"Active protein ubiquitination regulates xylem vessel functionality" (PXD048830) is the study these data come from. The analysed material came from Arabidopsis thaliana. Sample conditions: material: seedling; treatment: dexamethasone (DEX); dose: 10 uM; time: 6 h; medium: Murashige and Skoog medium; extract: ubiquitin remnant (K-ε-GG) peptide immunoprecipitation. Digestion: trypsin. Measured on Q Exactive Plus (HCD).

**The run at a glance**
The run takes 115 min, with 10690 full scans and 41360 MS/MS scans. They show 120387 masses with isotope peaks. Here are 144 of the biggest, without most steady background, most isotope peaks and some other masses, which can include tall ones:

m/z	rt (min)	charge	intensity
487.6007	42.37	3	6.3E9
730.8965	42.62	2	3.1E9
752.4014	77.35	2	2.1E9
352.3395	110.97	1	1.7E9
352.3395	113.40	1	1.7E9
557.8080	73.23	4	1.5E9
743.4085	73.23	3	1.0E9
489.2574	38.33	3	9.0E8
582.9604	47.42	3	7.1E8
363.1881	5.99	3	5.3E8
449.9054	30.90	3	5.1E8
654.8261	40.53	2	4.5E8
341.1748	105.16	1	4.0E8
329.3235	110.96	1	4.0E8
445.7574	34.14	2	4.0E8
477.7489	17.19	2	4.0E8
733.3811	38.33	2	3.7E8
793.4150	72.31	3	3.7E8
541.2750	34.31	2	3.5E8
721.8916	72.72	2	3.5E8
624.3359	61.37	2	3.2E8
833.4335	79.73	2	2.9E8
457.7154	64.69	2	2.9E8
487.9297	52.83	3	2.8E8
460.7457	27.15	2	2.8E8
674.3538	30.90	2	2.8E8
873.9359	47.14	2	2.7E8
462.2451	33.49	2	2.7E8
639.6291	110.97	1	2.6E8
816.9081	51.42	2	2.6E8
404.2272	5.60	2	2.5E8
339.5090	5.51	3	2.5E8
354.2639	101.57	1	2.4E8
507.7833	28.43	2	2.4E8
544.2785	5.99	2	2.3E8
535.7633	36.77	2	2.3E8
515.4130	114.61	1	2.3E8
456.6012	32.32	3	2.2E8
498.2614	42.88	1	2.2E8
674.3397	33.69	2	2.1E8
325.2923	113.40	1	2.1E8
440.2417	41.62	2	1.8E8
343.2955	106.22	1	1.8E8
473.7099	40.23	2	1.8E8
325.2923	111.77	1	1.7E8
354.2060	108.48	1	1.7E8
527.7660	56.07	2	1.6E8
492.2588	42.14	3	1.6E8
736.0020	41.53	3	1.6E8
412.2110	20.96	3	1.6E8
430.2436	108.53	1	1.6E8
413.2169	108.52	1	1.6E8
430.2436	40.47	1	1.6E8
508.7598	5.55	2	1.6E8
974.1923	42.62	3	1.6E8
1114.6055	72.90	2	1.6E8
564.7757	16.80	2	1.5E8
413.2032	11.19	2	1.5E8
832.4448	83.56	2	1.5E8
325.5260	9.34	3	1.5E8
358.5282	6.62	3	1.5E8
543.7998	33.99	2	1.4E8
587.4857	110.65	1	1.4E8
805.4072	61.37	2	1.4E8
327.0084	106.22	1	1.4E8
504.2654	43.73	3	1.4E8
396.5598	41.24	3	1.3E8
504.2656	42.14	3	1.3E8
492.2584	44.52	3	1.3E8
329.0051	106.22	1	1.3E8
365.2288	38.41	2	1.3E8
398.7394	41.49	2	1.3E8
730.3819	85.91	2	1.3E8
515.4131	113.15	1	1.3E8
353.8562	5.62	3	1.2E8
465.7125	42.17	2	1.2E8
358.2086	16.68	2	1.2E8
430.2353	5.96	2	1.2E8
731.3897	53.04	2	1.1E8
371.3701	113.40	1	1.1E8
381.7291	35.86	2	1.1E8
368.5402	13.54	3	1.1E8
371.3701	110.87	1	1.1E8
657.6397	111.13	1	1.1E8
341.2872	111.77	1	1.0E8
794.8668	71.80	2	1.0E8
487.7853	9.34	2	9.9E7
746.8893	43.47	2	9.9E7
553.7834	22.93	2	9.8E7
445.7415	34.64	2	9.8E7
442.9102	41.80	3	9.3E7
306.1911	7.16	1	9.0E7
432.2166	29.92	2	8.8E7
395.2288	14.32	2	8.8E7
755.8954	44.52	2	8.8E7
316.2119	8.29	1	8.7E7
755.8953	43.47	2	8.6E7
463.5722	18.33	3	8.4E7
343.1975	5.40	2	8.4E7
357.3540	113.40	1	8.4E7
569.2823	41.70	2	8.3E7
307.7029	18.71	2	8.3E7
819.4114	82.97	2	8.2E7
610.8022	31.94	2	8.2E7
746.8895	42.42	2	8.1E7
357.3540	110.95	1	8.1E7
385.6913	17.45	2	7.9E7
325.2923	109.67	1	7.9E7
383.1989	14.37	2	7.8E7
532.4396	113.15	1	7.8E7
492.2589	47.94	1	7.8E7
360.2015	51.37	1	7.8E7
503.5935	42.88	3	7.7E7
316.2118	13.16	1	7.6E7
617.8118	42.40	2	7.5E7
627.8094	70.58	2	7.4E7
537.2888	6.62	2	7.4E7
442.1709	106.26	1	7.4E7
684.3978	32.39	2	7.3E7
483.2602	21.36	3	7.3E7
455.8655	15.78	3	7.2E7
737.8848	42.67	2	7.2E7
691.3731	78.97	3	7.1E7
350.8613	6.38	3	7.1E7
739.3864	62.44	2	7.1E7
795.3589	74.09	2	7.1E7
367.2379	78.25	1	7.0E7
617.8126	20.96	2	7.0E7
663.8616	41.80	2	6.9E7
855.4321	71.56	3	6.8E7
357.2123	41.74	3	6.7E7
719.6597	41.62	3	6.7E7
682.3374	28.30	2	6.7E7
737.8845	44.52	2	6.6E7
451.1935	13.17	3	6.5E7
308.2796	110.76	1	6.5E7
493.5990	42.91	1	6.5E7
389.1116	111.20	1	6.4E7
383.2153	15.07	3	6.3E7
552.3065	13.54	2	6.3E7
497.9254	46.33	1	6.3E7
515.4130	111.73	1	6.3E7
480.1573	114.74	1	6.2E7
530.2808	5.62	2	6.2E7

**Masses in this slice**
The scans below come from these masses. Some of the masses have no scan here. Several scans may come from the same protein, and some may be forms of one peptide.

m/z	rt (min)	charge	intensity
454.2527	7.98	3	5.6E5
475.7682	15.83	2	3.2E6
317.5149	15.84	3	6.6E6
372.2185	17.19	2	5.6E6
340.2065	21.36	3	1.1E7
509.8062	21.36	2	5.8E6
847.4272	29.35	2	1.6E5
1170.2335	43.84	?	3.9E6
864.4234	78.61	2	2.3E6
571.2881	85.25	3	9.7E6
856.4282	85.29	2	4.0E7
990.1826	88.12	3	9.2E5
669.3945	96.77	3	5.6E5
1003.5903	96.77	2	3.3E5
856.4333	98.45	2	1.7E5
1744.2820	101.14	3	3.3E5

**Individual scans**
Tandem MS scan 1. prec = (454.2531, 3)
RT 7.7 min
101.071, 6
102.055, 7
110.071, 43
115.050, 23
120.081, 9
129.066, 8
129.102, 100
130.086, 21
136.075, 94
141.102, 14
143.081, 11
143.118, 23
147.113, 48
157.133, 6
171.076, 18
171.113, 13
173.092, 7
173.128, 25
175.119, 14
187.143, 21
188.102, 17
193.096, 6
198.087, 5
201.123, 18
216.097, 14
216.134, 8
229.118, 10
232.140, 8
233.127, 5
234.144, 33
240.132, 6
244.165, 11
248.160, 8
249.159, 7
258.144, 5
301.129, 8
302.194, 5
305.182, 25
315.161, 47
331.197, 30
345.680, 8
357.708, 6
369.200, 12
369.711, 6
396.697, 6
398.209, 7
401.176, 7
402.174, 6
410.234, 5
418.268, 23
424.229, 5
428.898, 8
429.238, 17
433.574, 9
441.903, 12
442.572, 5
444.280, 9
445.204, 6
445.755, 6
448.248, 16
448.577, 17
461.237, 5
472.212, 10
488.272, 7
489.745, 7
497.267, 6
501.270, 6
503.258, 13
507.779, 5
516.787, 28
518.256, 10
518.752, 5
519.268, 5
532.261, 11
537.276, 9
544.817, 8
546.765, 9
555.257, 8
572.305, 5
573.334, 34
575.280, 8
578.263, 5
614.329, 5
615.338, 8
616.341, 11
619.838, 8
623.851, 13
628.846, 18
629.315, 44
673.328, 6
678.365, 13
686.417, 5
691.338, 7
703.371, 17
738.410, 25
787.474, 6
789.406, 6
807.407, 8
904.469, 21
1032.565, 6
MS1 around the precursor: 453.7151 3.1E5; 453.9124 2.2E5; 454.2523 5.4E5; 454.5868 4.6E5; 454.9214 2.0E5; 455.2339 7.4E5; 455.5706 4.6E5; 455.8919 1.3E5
Matched peaks: 147.113 = y(1), 234.144 = y(2), 305.182 = y(3), 418.268 = y(4), 904.469 = y(7), 1032.565 = y(8), 516.787 = y(8)²⁺, 573.334 = y(9)²⁺, 623.851 = y(10)²⁺, 216.097 = b(2), 572.305 = b(5), 129.102 = y(1)-H2O, 130.086 = y(1)-NH3, 216.134 = y(2)-H2O, 201.123 = y(4)-NH3²⁺, 507.779 = y(8)-H2O²⁺, 615.338 = y(10)-NH3²⁺, 198.087 = b(2)-H2O, 188.102 = a(2), 448.248 = parent-H2O³⁺, 448.577 = parent-NH3³⁺, 102.055 = imm. E
Proposed sequence: NTIKDEK(+114.04)IASK
How sure: 0.99
Other candidates: none in contention

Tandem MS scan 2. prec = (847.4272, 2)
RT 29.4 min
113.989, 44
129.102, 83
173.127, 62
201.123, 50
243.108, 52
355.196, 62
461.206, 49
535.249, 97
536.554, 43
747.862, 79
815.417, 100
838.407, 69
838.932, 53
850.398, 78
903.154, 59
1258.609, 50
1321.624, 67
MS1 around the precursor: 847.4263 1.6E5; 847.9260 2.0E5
Matched peaks: 1321.624 = y(13), 1258.609 = b(11), 129.102 = y(1)-H2O, 201.123 = y(2)-NH3
Proposed sequence: K(+114.04)KPETAAETSTSEAK isolated at M+2
How sure: 0.50
Other candidates: KK(+114.04)PETAAETSTSEAK isolated at M+2 (0.10)

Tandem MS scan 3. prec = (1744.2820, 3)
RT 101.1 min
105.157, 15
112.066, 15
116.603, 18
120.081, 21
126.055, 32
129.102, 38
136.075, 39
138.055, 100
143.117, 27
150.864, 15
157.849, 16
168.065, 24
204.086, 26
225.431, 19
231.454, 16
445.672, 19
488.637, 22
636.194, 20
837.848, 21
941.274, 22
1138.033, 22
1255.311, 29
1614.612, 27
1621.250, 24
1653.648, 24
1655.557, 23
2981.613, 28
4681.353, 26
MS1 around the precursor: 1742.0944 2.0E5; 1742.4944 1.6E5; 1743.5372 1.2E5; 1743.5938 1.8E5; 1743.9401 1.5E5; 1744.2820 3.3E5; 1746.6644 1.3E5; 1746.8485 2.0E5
Matched peaks: none
Proposed sequence: unidentified

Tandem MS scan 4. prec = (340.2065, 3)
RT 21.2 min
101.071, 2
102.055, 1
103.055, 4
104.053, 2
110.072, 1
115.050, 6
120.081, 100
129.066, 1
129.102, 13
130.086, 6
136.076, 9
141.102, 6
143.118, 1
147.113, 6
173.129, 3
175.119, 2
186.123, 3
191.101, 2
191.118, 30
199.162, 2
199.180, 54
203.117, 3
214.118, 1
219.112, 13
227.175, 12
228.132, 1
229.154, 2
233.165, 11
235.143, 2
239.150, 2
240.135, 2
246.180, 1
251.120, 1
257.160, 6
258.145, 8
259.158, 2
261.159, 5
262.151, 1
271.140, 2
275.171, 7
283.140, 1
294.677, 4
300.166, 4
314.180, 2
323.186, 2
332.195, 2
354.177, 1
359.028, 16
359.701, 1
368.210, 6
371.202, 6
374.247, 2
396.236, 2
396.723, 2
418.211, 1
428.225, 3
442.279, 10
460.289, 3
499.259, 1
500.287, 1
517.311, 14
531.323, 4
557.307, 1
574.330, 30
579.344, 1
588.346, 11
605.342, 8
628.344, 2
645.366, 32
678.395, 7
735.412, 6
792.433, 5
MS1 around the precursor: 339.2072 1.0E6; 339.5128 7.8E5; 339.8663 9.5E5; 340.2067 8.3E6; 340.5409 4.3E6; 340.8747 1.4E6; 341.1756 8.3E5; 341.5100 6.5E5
Matched peaks: 147.113 = y(1), 460.289 = y(3), 531.323 = y(4), 588.346 = y(5), 294.677 = y(5)²⁺, 645.366 = y(6), 323.186 = y(6)²⁺, 792.433 = y(7), 396.723 = y(7)²⁺, 227.175 = b(2), 374.247 = b(3), 129.102 = y(1)-H2O, 130.086 = y(1)-NH3, 442.279 = y(3)-H2O, 628.344 = y(6)-NH3, 199.180 = a(2), 101.071 = internal GA-CO, 115.050 = internal GG, 129.066 = internal GA, 233.165 = internal IF-CO, 261.159 = internal IF, 314.180 = internal AK(+114.04), 371.202 = internal GAK(+114.04), 428.225 = internal GGAK(+114.04), 120.081 = imm. F
Proposed sequence: LIFGGAK(+114.04)AK
How sure: 0.95
Other candidates: none in contention

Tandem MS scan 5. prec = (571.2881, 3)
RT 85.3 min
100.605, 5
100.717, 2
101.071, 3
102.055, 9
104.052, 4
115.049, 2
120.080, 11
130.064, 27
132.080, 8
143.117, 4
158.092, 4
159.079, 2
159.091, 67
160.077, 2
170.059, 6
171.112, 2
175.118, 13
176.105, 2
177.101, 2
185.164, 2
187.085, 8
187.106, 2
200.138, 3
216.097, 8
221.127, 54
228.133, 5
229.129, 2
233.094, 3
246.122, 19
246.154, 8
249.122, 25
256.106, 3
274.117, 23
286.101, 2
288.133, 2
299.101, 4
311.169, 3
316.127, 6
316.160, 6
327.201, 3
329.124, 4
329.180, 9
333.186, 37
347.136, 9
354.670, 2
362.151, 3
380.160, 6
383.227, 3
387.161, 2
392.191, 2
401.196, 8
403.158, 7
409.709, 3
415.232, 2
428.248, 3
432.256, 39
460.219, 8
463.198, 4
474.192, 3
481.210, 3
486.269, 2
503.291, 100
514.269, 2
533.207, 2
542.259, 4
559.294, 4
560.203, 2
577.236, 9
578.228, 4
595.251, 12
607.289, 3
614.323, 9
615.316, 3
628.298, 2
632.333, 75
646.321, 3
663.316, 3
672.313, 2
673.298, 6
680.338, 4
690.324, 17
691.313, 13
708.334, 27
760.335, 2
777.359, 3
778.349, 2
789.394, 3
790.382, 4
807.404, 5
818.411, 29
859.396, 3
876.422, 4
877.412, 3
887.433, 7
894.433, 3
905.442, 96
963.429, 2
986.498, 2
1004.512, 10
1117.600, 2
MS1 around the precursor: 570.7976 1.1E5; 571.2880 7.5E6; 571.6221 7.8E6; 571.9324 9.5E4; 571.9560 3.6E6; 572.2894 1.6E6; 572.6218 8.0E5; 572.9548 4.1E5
Matched peaks: 175.118 = y(1), 246.154 = y(2), 333.186 = y(3), 432.256 = y(4), 503.291 = y(5), 632.333 = y(6), 818.411 = y(7), 409.709 = y(7)²⁺, 905.442 = y(8), 1004.512 = y(9), 1117.600 = y(10), 249.122 = b(2), 380.160 = b(3), 481.210 = b(4), 595.251 = b(5), 708.334 = b(6), 807.404 = b(7), 894.433 = b(8), 158.092 = y(1)-NH3, 229.129 = y(2)-NH3, 316.160 = y(3)-NH3, 486.269 = y(5)-NH3, 614.323 = y(6)-H2O, 401.196 = y(7)-NH3²⁺, 887.433 = y(8)-H2O, 986.498 = y(9)-H2O, 362.151 = b(3)-H2O, 463.198 = b(4)-H2O, 577.236 = b(5)-H2O, 578.228 = b(5)-NH3, 690.324 = b(6)-H2O, 691.313 = b(6)-NH3, 789.394 = b(7)-H2O, 790.382 = b(7)-NH3, 876.422 = b(8)-H2O, 877.412 = b(8)-NH3, 221.127 = a(2), 680.338 = a(6), 143.117 = internal AV-CO, 171.112 = internal AV, 187.106 = internal VS, 200.138 = internal NL-CO, 216.097 = internal TN, 228.133 = internal NL, 233.094 = internal MT, 246.122 = internal SW-CO, 256.106 = internal SW-H2O, 274.117 = internal SW, 288.133 = internal WE-CO, 311.169 = internal TNL-H2O, 316.127 = internal WE, 327.201 = internal NLV, 329.124 = internal MTN-H2O, 329.180 = internal TNL, 347.136 = internal MTN, 387.161 = internal WEA, 403.158 = internal SWE, 428.248 = internal TNLV, 460.219 = internal MTNL, 474.192 = internal SWEA, 102.055 = imm. E, 104.052 = imm. M, 120.080 = imm. F, 159.091 = imm. W
Proposed sequence: TFMTNLVSWEAVSAR
How sure: 0.99
Other candidates: none in contention

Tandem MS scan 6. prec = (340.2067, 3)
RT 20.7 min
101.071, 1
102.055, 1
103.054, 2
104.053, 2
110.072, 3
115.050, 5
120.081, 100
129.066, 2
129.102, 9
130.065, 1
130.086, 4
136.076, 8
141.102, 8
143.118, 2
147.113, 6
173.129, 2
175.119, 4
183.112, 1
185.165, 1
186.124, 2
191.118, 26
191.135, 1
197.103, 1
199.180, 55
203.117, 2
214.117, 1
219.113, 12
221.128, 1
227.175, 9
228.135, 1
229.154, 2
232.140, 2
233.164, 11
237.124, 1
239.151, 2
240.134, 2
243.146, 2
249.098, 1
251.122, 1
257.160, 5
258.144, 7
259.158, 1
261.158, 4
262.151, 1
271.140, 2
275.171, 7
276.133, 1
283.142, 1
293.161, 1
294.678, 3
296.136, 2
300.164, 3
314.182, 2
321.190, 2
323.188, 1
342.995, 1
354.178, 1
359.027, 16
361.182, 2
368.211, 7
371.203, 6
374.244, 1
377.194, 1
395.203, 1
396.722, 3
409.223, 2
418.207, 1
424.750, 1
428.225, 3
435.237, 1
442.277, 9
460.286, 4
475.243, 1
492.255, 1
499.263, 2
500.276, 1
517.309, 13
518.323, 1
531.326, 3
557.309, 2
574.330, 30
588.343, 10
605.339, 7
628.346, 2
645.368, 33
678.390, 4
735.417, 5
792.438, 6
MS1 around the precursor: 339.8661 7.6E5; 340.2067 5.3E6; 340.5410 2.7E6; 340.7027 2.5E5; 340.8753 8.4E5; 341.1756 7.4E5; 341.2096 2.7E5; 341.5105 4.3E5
Same precursor as scan 4. Recurring here: that scan's y(3), y(4), y(5), y(5)²⁺, y(6), y(6)²⁺, y(7) and y(7)²⁺.
Matched peaks: 147.113 = y(1), 460.286 = y(3), 531.326 = y(4), 588.343 = y(5), 294.678 = y(5)²⁺, 645.368 = y(6), 323.188 = y(6)²⁺, 792.438 = y(7), 396.722 = y(7)²⁺, 227.175 = b(2), 374.244 = b(3), 129.102 = y(1)-H2O, 130.086 = y(1)-NH3, 442.277 = y(3)-H2O, 628.346 = y(6)-NH3, 199.180 = a(2), 101.071 = internal GA-CO, 115.050 = internal GG, 129.066 = internal GA, 233.164 = internal IF-CO, 261.158 = internal IF, 314.182 = internal AK(+114.04), 371.203 = internal GAK(+114.04), 428.225 = internal GGAK(+114.04), 120.081 = imm. F
Proposed sequence: LIFGGAK(+114.04)AK
How sure: 0.90
Other candidates: LIFGGAKAK(+114.04) (0.05)

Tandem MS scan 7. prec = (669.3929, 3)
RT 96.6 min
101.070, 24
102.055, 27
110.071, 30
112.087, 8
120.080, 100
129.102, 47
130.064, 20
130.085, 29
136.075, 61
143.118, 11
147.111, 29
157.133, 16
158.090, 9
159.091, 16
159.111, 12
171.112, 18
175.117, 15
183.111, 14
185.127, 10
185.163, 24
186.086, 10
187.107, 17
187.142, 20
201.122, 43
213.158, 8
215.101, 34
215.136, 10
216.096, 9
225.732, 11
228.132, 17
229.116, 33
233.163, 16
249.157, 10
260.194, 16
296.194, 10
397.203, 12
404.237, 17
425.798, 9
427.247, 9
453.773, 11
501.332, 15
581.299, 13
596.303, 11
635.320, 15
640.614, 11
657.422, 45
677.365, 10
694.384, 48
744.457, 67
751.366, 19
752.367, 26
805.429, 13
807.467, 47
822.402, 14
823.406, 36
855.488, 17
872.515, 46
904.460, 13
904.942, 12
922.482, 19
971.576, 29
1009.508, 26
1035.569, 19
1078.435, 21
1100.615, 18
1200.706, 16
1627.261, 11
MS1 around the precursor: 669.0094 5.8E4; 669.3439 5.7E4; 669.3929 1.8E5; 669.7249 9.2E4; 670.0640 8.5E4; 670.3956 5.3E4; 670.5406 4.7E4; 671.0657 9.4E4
Matched peaks: 147.111 = y(1), 260.194 = y(2), 187.142 = y(3)²⁺, 501.332 = y(4), 657.422 = y(6), 744.457 = y(7), 872.515 = y(8), 971.576 = y(9), 1100.615 = y(10), 581.299 = b(4), 694.384 = b(5), 807.467 = b(6), 404.237 = b(6)²⁺, 453.773 = b(7)²⁺, 1035.569 = b(8), 129.102 = y(1)-H2O, 130.085 = y(1)-NH3, 855.488 = y(8)-NH3, 677.365 = b(5)-NH3, 101.070 = imm. Q, 102.055 = imm. E
Proposed sequence: (-17.03)-QLK(+114.04)NILVEVQSGVQLLK
How sure: 0.99
Other candidates: none in contention

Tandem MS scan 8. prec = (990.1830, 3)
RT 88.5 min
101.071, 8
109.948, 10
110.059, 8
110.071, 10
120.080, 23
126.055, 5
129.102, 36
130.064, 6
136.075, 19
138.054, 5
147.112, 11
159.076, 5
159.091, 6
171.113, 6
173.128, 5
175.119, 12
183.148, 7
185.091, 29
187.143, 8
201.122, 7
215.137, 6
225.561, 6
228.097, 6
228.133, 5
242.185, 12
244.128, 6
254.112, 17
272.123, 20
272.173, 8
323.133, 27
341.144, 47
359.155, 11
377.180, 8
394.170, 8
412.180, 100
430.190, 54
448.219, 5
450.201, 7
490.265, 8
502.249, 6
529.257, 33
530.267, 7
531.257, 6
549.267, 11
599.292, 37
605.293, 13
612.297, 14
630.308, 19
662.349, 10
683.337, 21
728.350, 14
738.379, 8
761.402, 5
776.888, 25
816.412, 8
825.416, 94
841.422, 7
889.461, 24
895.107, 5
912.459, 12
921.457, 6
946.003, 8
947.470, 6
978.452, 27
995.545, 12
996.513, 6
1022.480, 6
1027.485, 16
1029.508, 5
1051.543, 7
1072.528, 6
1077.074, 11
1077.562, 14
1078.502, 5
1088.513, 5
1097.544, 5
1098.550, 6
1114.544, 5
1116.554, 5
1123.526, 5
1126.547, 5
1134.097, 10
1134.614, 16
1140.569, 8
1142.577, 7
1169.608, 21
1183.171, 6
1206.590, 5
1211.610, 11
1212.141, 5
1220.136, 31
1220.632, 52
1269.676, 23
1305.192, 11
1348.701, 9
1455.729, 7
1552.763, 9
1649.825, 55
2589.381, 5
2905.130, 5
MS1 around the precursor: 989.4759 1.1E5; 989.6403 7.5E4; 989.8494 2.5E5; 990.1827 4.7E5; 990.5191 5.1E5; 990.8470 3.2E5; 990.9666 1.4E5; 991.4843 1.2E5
Matched peaks: 147.112 = y(1), 502.249 = y(4), 599.292 = y(5), 728.350 = y(6), 841.422 = y(7), 912.459 = y(8), 1027.485 = y(9), 1140.569 = y(10), 1211.610 = y(11), 1455.729 = y(13), 1552.763 = y(14), 776.888 = y(14)²⁺, 1649.825 = y(15), 825.416 = y(15)²⁺, 1134.097 = y(19)²⁺, 159.076 = b(2), 1077.562 = b(11), 129.102 = y(1)-H2O, 448.219 = y(8)-NH3²⁺, 1123.526 = y(10)-NH3, 816.412 = y(15)-H2O²⁺, 228.097 = b(3)-H2O, 377.180 = internal NYV, 450.201 = internal TANY, 490.265 = internal NYVL, 110.071 = imm. H, 120.080 = imm. F, 136.075 = imm. Y
Proposed sequence: ASSAVTANYVLK(+114.04)PPPFALDALEPHMSK
How sure: 0.99
Other candidates: none in contention

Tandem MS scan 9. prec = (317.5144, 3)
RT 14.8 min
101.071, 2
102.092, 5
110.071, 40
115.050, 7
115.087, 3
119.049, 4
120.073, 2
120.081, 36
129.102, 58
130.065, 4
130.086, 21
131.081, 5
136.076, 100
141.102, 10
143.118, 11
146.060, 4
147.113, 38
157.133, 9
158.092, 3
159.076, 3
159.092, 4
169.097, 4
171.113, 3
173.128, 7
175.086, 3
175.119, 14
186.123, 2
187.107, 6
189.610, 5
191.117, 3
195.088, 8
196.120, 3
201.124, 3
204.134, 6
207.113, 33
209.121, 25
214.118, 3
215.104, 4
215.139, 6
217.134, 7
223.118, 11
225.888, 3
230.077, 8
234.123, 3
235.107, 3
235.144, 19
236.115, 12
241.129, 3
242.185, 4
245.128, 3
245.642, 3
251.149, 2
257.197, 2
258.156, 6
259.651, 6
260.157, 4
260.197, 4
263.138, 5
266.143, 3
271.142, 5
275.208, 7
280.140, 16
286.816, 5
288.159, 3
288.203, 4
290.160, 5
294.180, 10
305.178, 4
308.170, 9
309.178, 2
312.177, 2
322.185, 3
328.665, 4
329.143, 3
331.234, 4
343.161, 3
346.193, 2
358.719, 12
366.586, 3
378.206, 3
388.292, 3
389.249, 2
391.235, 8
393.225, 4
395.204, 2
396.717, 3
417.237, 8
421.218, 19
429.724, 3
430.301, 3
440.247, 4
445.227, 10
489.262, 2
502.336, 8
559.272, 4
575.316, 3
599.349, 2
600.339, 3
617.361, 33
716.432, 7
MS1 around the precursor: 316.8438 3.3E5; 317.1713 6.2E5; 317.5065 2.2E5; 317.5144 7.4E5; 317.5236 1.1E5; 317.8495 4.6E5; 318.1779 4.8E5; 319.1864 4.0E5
Matched peaks: 147.113 = y(1), 275.208 = y(2), 388.292 = y(3), 502.336 = y(4), 617.361 = y(5), 716.432 = y(6), 358.719 = y(6)²⁺, 440.247 = y(7)²⁺, 235.107 = b(2), 129.102 = y(1)-H2O, 130.086 = y(1)-NH3, 257.197 = y(2)-H2O, 599.349 = y(5)-H2O, 600.339 = y(5)-NH3, 207.113 = a(2), 329.143 = internal VDN, 343.161 = internal DNL, 136.076 = imm. Y
Proposed sequence: AYVDNLKK
How sure: 0.99
Other candidates: none in contention

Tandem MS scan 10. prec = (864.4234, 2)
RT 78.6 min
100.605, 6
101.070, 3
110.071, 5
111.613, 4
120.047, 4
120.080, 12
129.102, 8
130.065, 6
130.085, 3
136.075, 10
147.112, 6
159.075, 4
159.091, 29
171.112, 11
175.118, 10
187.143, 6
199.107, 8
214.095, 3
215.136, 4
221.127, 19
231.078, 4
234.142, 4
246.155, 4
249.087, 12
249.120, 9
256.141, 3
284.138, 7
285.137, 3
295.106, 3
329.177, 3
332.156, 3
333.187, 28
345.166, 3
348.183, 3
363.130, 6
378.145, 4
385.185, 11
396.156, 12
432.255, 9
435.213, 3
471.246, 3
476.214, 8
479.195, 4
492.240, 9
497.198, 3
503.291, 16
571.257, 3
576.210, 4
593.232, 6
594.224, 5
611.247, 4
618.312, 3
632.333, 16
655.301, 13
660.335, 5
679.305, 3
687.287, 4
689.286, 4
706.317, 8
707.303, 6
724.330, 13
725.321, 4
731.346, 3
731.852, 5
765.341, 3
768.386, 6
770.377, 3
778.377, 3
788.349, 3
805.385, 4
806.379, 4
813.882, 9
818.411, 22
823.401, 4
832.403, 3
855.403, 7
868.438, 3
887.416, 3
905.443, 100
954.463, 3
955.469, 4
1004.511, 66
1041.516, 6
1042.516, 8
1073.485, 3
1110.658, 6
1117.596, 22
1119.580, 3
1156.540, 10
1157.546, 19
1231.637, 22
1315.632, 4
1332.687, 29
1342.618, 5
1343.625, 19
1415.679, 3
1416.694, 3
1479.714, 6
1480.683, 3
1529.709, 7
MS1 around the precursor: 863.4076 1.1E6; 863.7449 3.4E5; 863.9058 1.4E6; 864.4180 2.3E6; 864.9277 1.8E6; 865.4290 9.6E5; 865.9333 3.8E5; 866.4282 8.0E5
Against scan 5, the neutral mass is about 15.99 Da heavier. The peaks in common include that scan's y(3), y(4), y(5), y(6), y(7), y(8), y(9) and y(10). Shifted by that mass: that scan's b(3) to 396.156, b(5) to 611.247, b(6) to 724.330, b(7) to 823.401.
Matched peaks: 175.118 = y(1), 246.155 = y(2), 333.187 = y(3), 432.255 = y(4), 503.291 = y(5), 632.333 = y(6), 818.411 = y(7), 905.443 = y(8), 1004.511 = y(9), 1117.596 = y(10), 1231.637 = y(11), 1332.687 = y(12), 1479.714 = y(13), 249.120 = b(2), 396.156 = b(3), 611.247 = b(5), 724.330 = b(6), 823.401 = b(7), 731.852 = y(13)-NH3²⁺, 332.156 = b(3)-CH4SO, 378.145 = b(3)-H2O, 479.195 = b(4)-H2O, 593.232 = b(5)-H2O, 594.224 = b(5)-NH3, 660.335 = b(6)-CH4SO, 706.317 = b(6)-H2O, 707.303 = b(6)-NH3, 805.385 = b(7)-H2O, 806.379 = b(7)-NH3, 221.127 = a(2), 159.075 = internal SA, 171.112 = internal AV, 231.078 = internal M(+15.99)T-H2O, 249.087 = internal M(+15.99)T, 329.177 = internal TNL, 363.130 = internal M(+15.99)TN, 476.214 = internal M(+15.99)TNL, 120.080 = imm. F, 159.091 = imm. W
Proposed sequence: TFM(+15.99)TNLVSWEAVSAR
How sure: 0.99
Other candidates: none in contention

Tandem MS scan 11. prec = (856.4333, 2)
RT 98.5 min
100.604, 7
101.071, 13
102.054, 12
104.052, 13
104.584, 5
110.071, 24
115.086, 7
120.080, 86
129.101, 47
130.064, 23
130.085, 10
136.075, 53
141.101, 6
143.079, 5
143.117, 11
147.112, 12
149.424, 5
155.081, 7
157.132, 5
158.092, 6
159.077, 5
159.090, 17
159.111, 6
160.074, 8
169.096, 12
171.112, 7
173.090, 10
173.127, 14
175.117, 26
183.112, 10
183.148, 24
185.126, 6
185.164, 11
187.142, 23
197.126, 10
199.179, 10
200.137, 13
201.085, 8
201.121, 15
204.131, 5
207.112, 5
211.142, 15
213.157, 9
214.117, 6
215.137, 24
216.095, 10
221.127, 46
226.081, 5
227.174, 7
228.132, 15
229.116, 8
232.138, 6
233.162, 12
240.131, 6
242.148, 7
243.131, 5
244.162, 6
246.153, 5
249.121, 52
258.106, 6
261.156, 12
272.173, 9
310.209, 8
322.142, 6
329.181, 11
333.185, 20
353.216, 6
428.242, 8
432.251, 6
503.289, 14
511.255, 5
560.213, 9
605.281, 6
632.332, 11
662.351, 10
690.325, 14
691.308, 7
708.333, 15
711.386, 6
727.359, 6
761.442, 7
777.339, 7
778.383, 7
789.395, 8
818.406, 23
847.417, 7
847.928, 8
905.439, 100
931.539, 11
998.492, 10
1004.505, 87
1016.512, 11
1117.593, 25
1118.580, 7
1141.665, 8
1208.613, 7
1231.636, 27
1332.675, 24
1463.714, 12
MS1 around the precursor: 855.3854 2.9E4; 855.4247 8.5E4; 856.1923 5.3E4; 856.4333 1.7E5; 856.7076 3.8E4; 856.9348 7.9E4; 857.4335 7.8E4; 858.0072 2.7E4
The same neutral mass as scan 5, at another charge, but 13 min later. The peaks in common include that scan's y(3), y(4), y(5), y(6), y(7), y(8), y(9) and y(10).
Matched peaks: 175.117 = y(1), 246.153 = y(2), 333.185 = y(3), 432.251 = y(4), 503.289 = y(5), 632.332 = y(6), 818.406 = y(7), 905.439 = y(8), 1004.505 = y(9), 1117.593 = y(10), 1231.636 = y(11), 1332.675 = y(12), 1463.714 = y(13), 249.121 = b(2), 708.333 = b(6), 158.092 = y(1)-NH3, 690.325 = b(6)-H2O, 691.308 = b(6)-NH3, 789.395 = b(7)-H2O, 221.127 = a(2), 847.417 = parent-H2O²⁺, 143.117 = internal AV-CO, 171.112 = internal AV, 173.090 = internal EA-CO, 185.164 = internal LV-CO, 200.137 = internal NL-CO, 201.085 = internal EA, 213.157 = internal LV, 216.095 = internal TN, 228.132 = internal NL, 329.181 = internal TNL, 102.054 = imm. E, 104.052 = imm. M, 120.080 = imm. F, 159.090 = imm. W
Proposed sequence: TFMTNLVSWEAVSAR
How sure: 0.90
Other candidates: none in contention

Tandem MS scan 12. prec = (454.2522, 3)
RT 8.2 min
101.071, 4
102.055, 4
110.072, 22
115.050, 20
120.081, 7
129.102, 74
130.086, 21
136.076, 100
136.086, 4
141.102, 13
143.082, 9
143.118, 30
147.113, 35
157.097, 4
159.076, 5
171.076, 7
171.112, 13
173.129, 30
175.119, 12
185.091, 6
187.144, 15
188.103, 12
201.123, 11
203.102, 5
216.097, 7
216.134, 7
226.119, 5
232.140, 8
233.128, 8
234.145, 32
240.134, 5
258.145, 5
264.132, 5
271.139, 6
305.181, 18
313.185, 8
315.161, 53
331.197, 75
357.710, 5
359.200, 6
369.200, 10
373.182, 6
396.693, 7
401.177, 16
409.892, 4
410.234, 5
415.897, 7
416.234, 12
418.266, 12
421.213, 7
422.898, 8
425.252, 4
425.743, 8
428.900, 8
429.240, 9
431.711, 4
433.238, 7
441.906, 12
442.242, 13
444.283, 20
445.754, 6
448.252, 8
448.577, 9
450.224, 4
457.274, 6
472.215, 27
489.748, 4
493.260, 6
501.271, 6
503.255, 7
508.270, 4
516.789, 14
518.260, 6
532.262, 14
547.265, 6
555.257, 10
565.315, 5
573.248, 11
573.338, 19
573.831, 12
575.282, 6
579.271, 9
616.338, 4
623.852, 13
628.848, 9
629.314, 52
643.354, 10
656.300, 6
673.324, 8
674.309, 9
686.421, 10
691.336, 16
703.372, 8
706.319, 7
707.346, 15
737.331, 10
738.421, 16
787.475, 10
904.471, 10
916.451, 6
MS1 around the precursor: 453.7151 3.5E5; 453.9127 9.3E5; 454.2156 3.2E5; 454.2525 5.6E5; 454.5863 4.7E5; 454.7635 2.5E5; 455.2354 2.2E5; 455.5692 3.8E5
Same precursor as scan 1. Recurring here: scan 1's b(2), y(1), y(2), y(3), y(4), y(7), y(8)²⁺ and y(10)²⁺.
Matched peaks: 147.113 = y(1), 234.145 = y(2), 305.181 = y(3), 418.266 = y(4), 904.471 = y(7), 516.789 = y(8)²⁺, 623.852 = y(10)²⁺, 216.097 = b(2), 457.274 = b(4), 129.102 = y(1)-H2O, 130.086 = y(1)-NH3, 216.134 = y(2)-H2O, 201.123 = y(4)-NH3²⁺, 508.270 = y(8)-NH3²⁺, 188.103 = a(2), 448.252 = parent-H2O³⁺, 448.577 = parent-NH3³⁺, 102.055 = imm. E
Proposed sequence: NTIKDEK(+114.04)IASK
How sure: 0.98
Other candidates: none in contention

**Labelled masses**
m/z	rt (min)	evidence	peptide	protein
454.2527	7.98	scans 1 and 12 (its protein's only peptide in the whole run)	NTIKDEK(+114.04)IASK	HSP70-4 (rests on one peptide)
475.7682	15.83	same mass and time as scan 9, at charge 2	AYVDNLKK	FSD1
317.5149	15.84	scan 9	AYVDNLKK	FSD1
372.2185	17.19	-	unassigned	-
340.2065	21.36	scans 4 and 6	LIFGGAK(+114.04)AK	At5g07340
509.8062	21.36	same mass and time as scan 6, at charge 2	LIFGGAK(+114.04)AK (site uncertain)	At5g07340
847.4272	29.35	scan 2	K(+114.04)KPETAAETSTSEAK isolated at M+2 (uncertain)	At5g07340, if the peptide is right
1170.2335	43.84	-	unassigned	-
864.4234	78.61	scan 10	TFM(+15.99)TNLVSWEAVSAR	FSD1
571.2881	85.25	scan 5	TFMTNLVSWEAVSAR	FSD1
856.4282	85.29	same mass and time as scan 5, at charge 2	TFMTNLVSWEAVSAR	FSD1
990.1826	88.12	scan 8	ASSAVTANYVLK(+114.04)PPPFALDALEPHMSK	FSD1
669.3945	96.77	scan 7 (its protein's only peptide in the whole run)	(-17.03)-QLK(+114.04)NILVEVQSGVQLLK	hypothetical protein (A0A7G2EET5) (rests on one peptide)
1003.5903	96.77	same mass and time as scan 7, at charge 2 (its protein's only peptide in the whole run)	(-17.03)-QLK(+114.04)NILVEVQSGVQLLK	hypothetical protein (A0A7G2EET5) (rests on one peptide)
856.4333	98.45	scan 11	TFMTNLVSWEAVSAR	FSD1
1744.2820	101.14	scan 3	unassigned	-

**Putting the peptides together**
- Scans 5, 8, 9, 10 and 11: 3 peptides of Superoxide dismutase [Fe] 1, chloroplastic (FSD1, P21276). These scans cover residues 3-29, 42-49 and 189-203 of its 212 residues.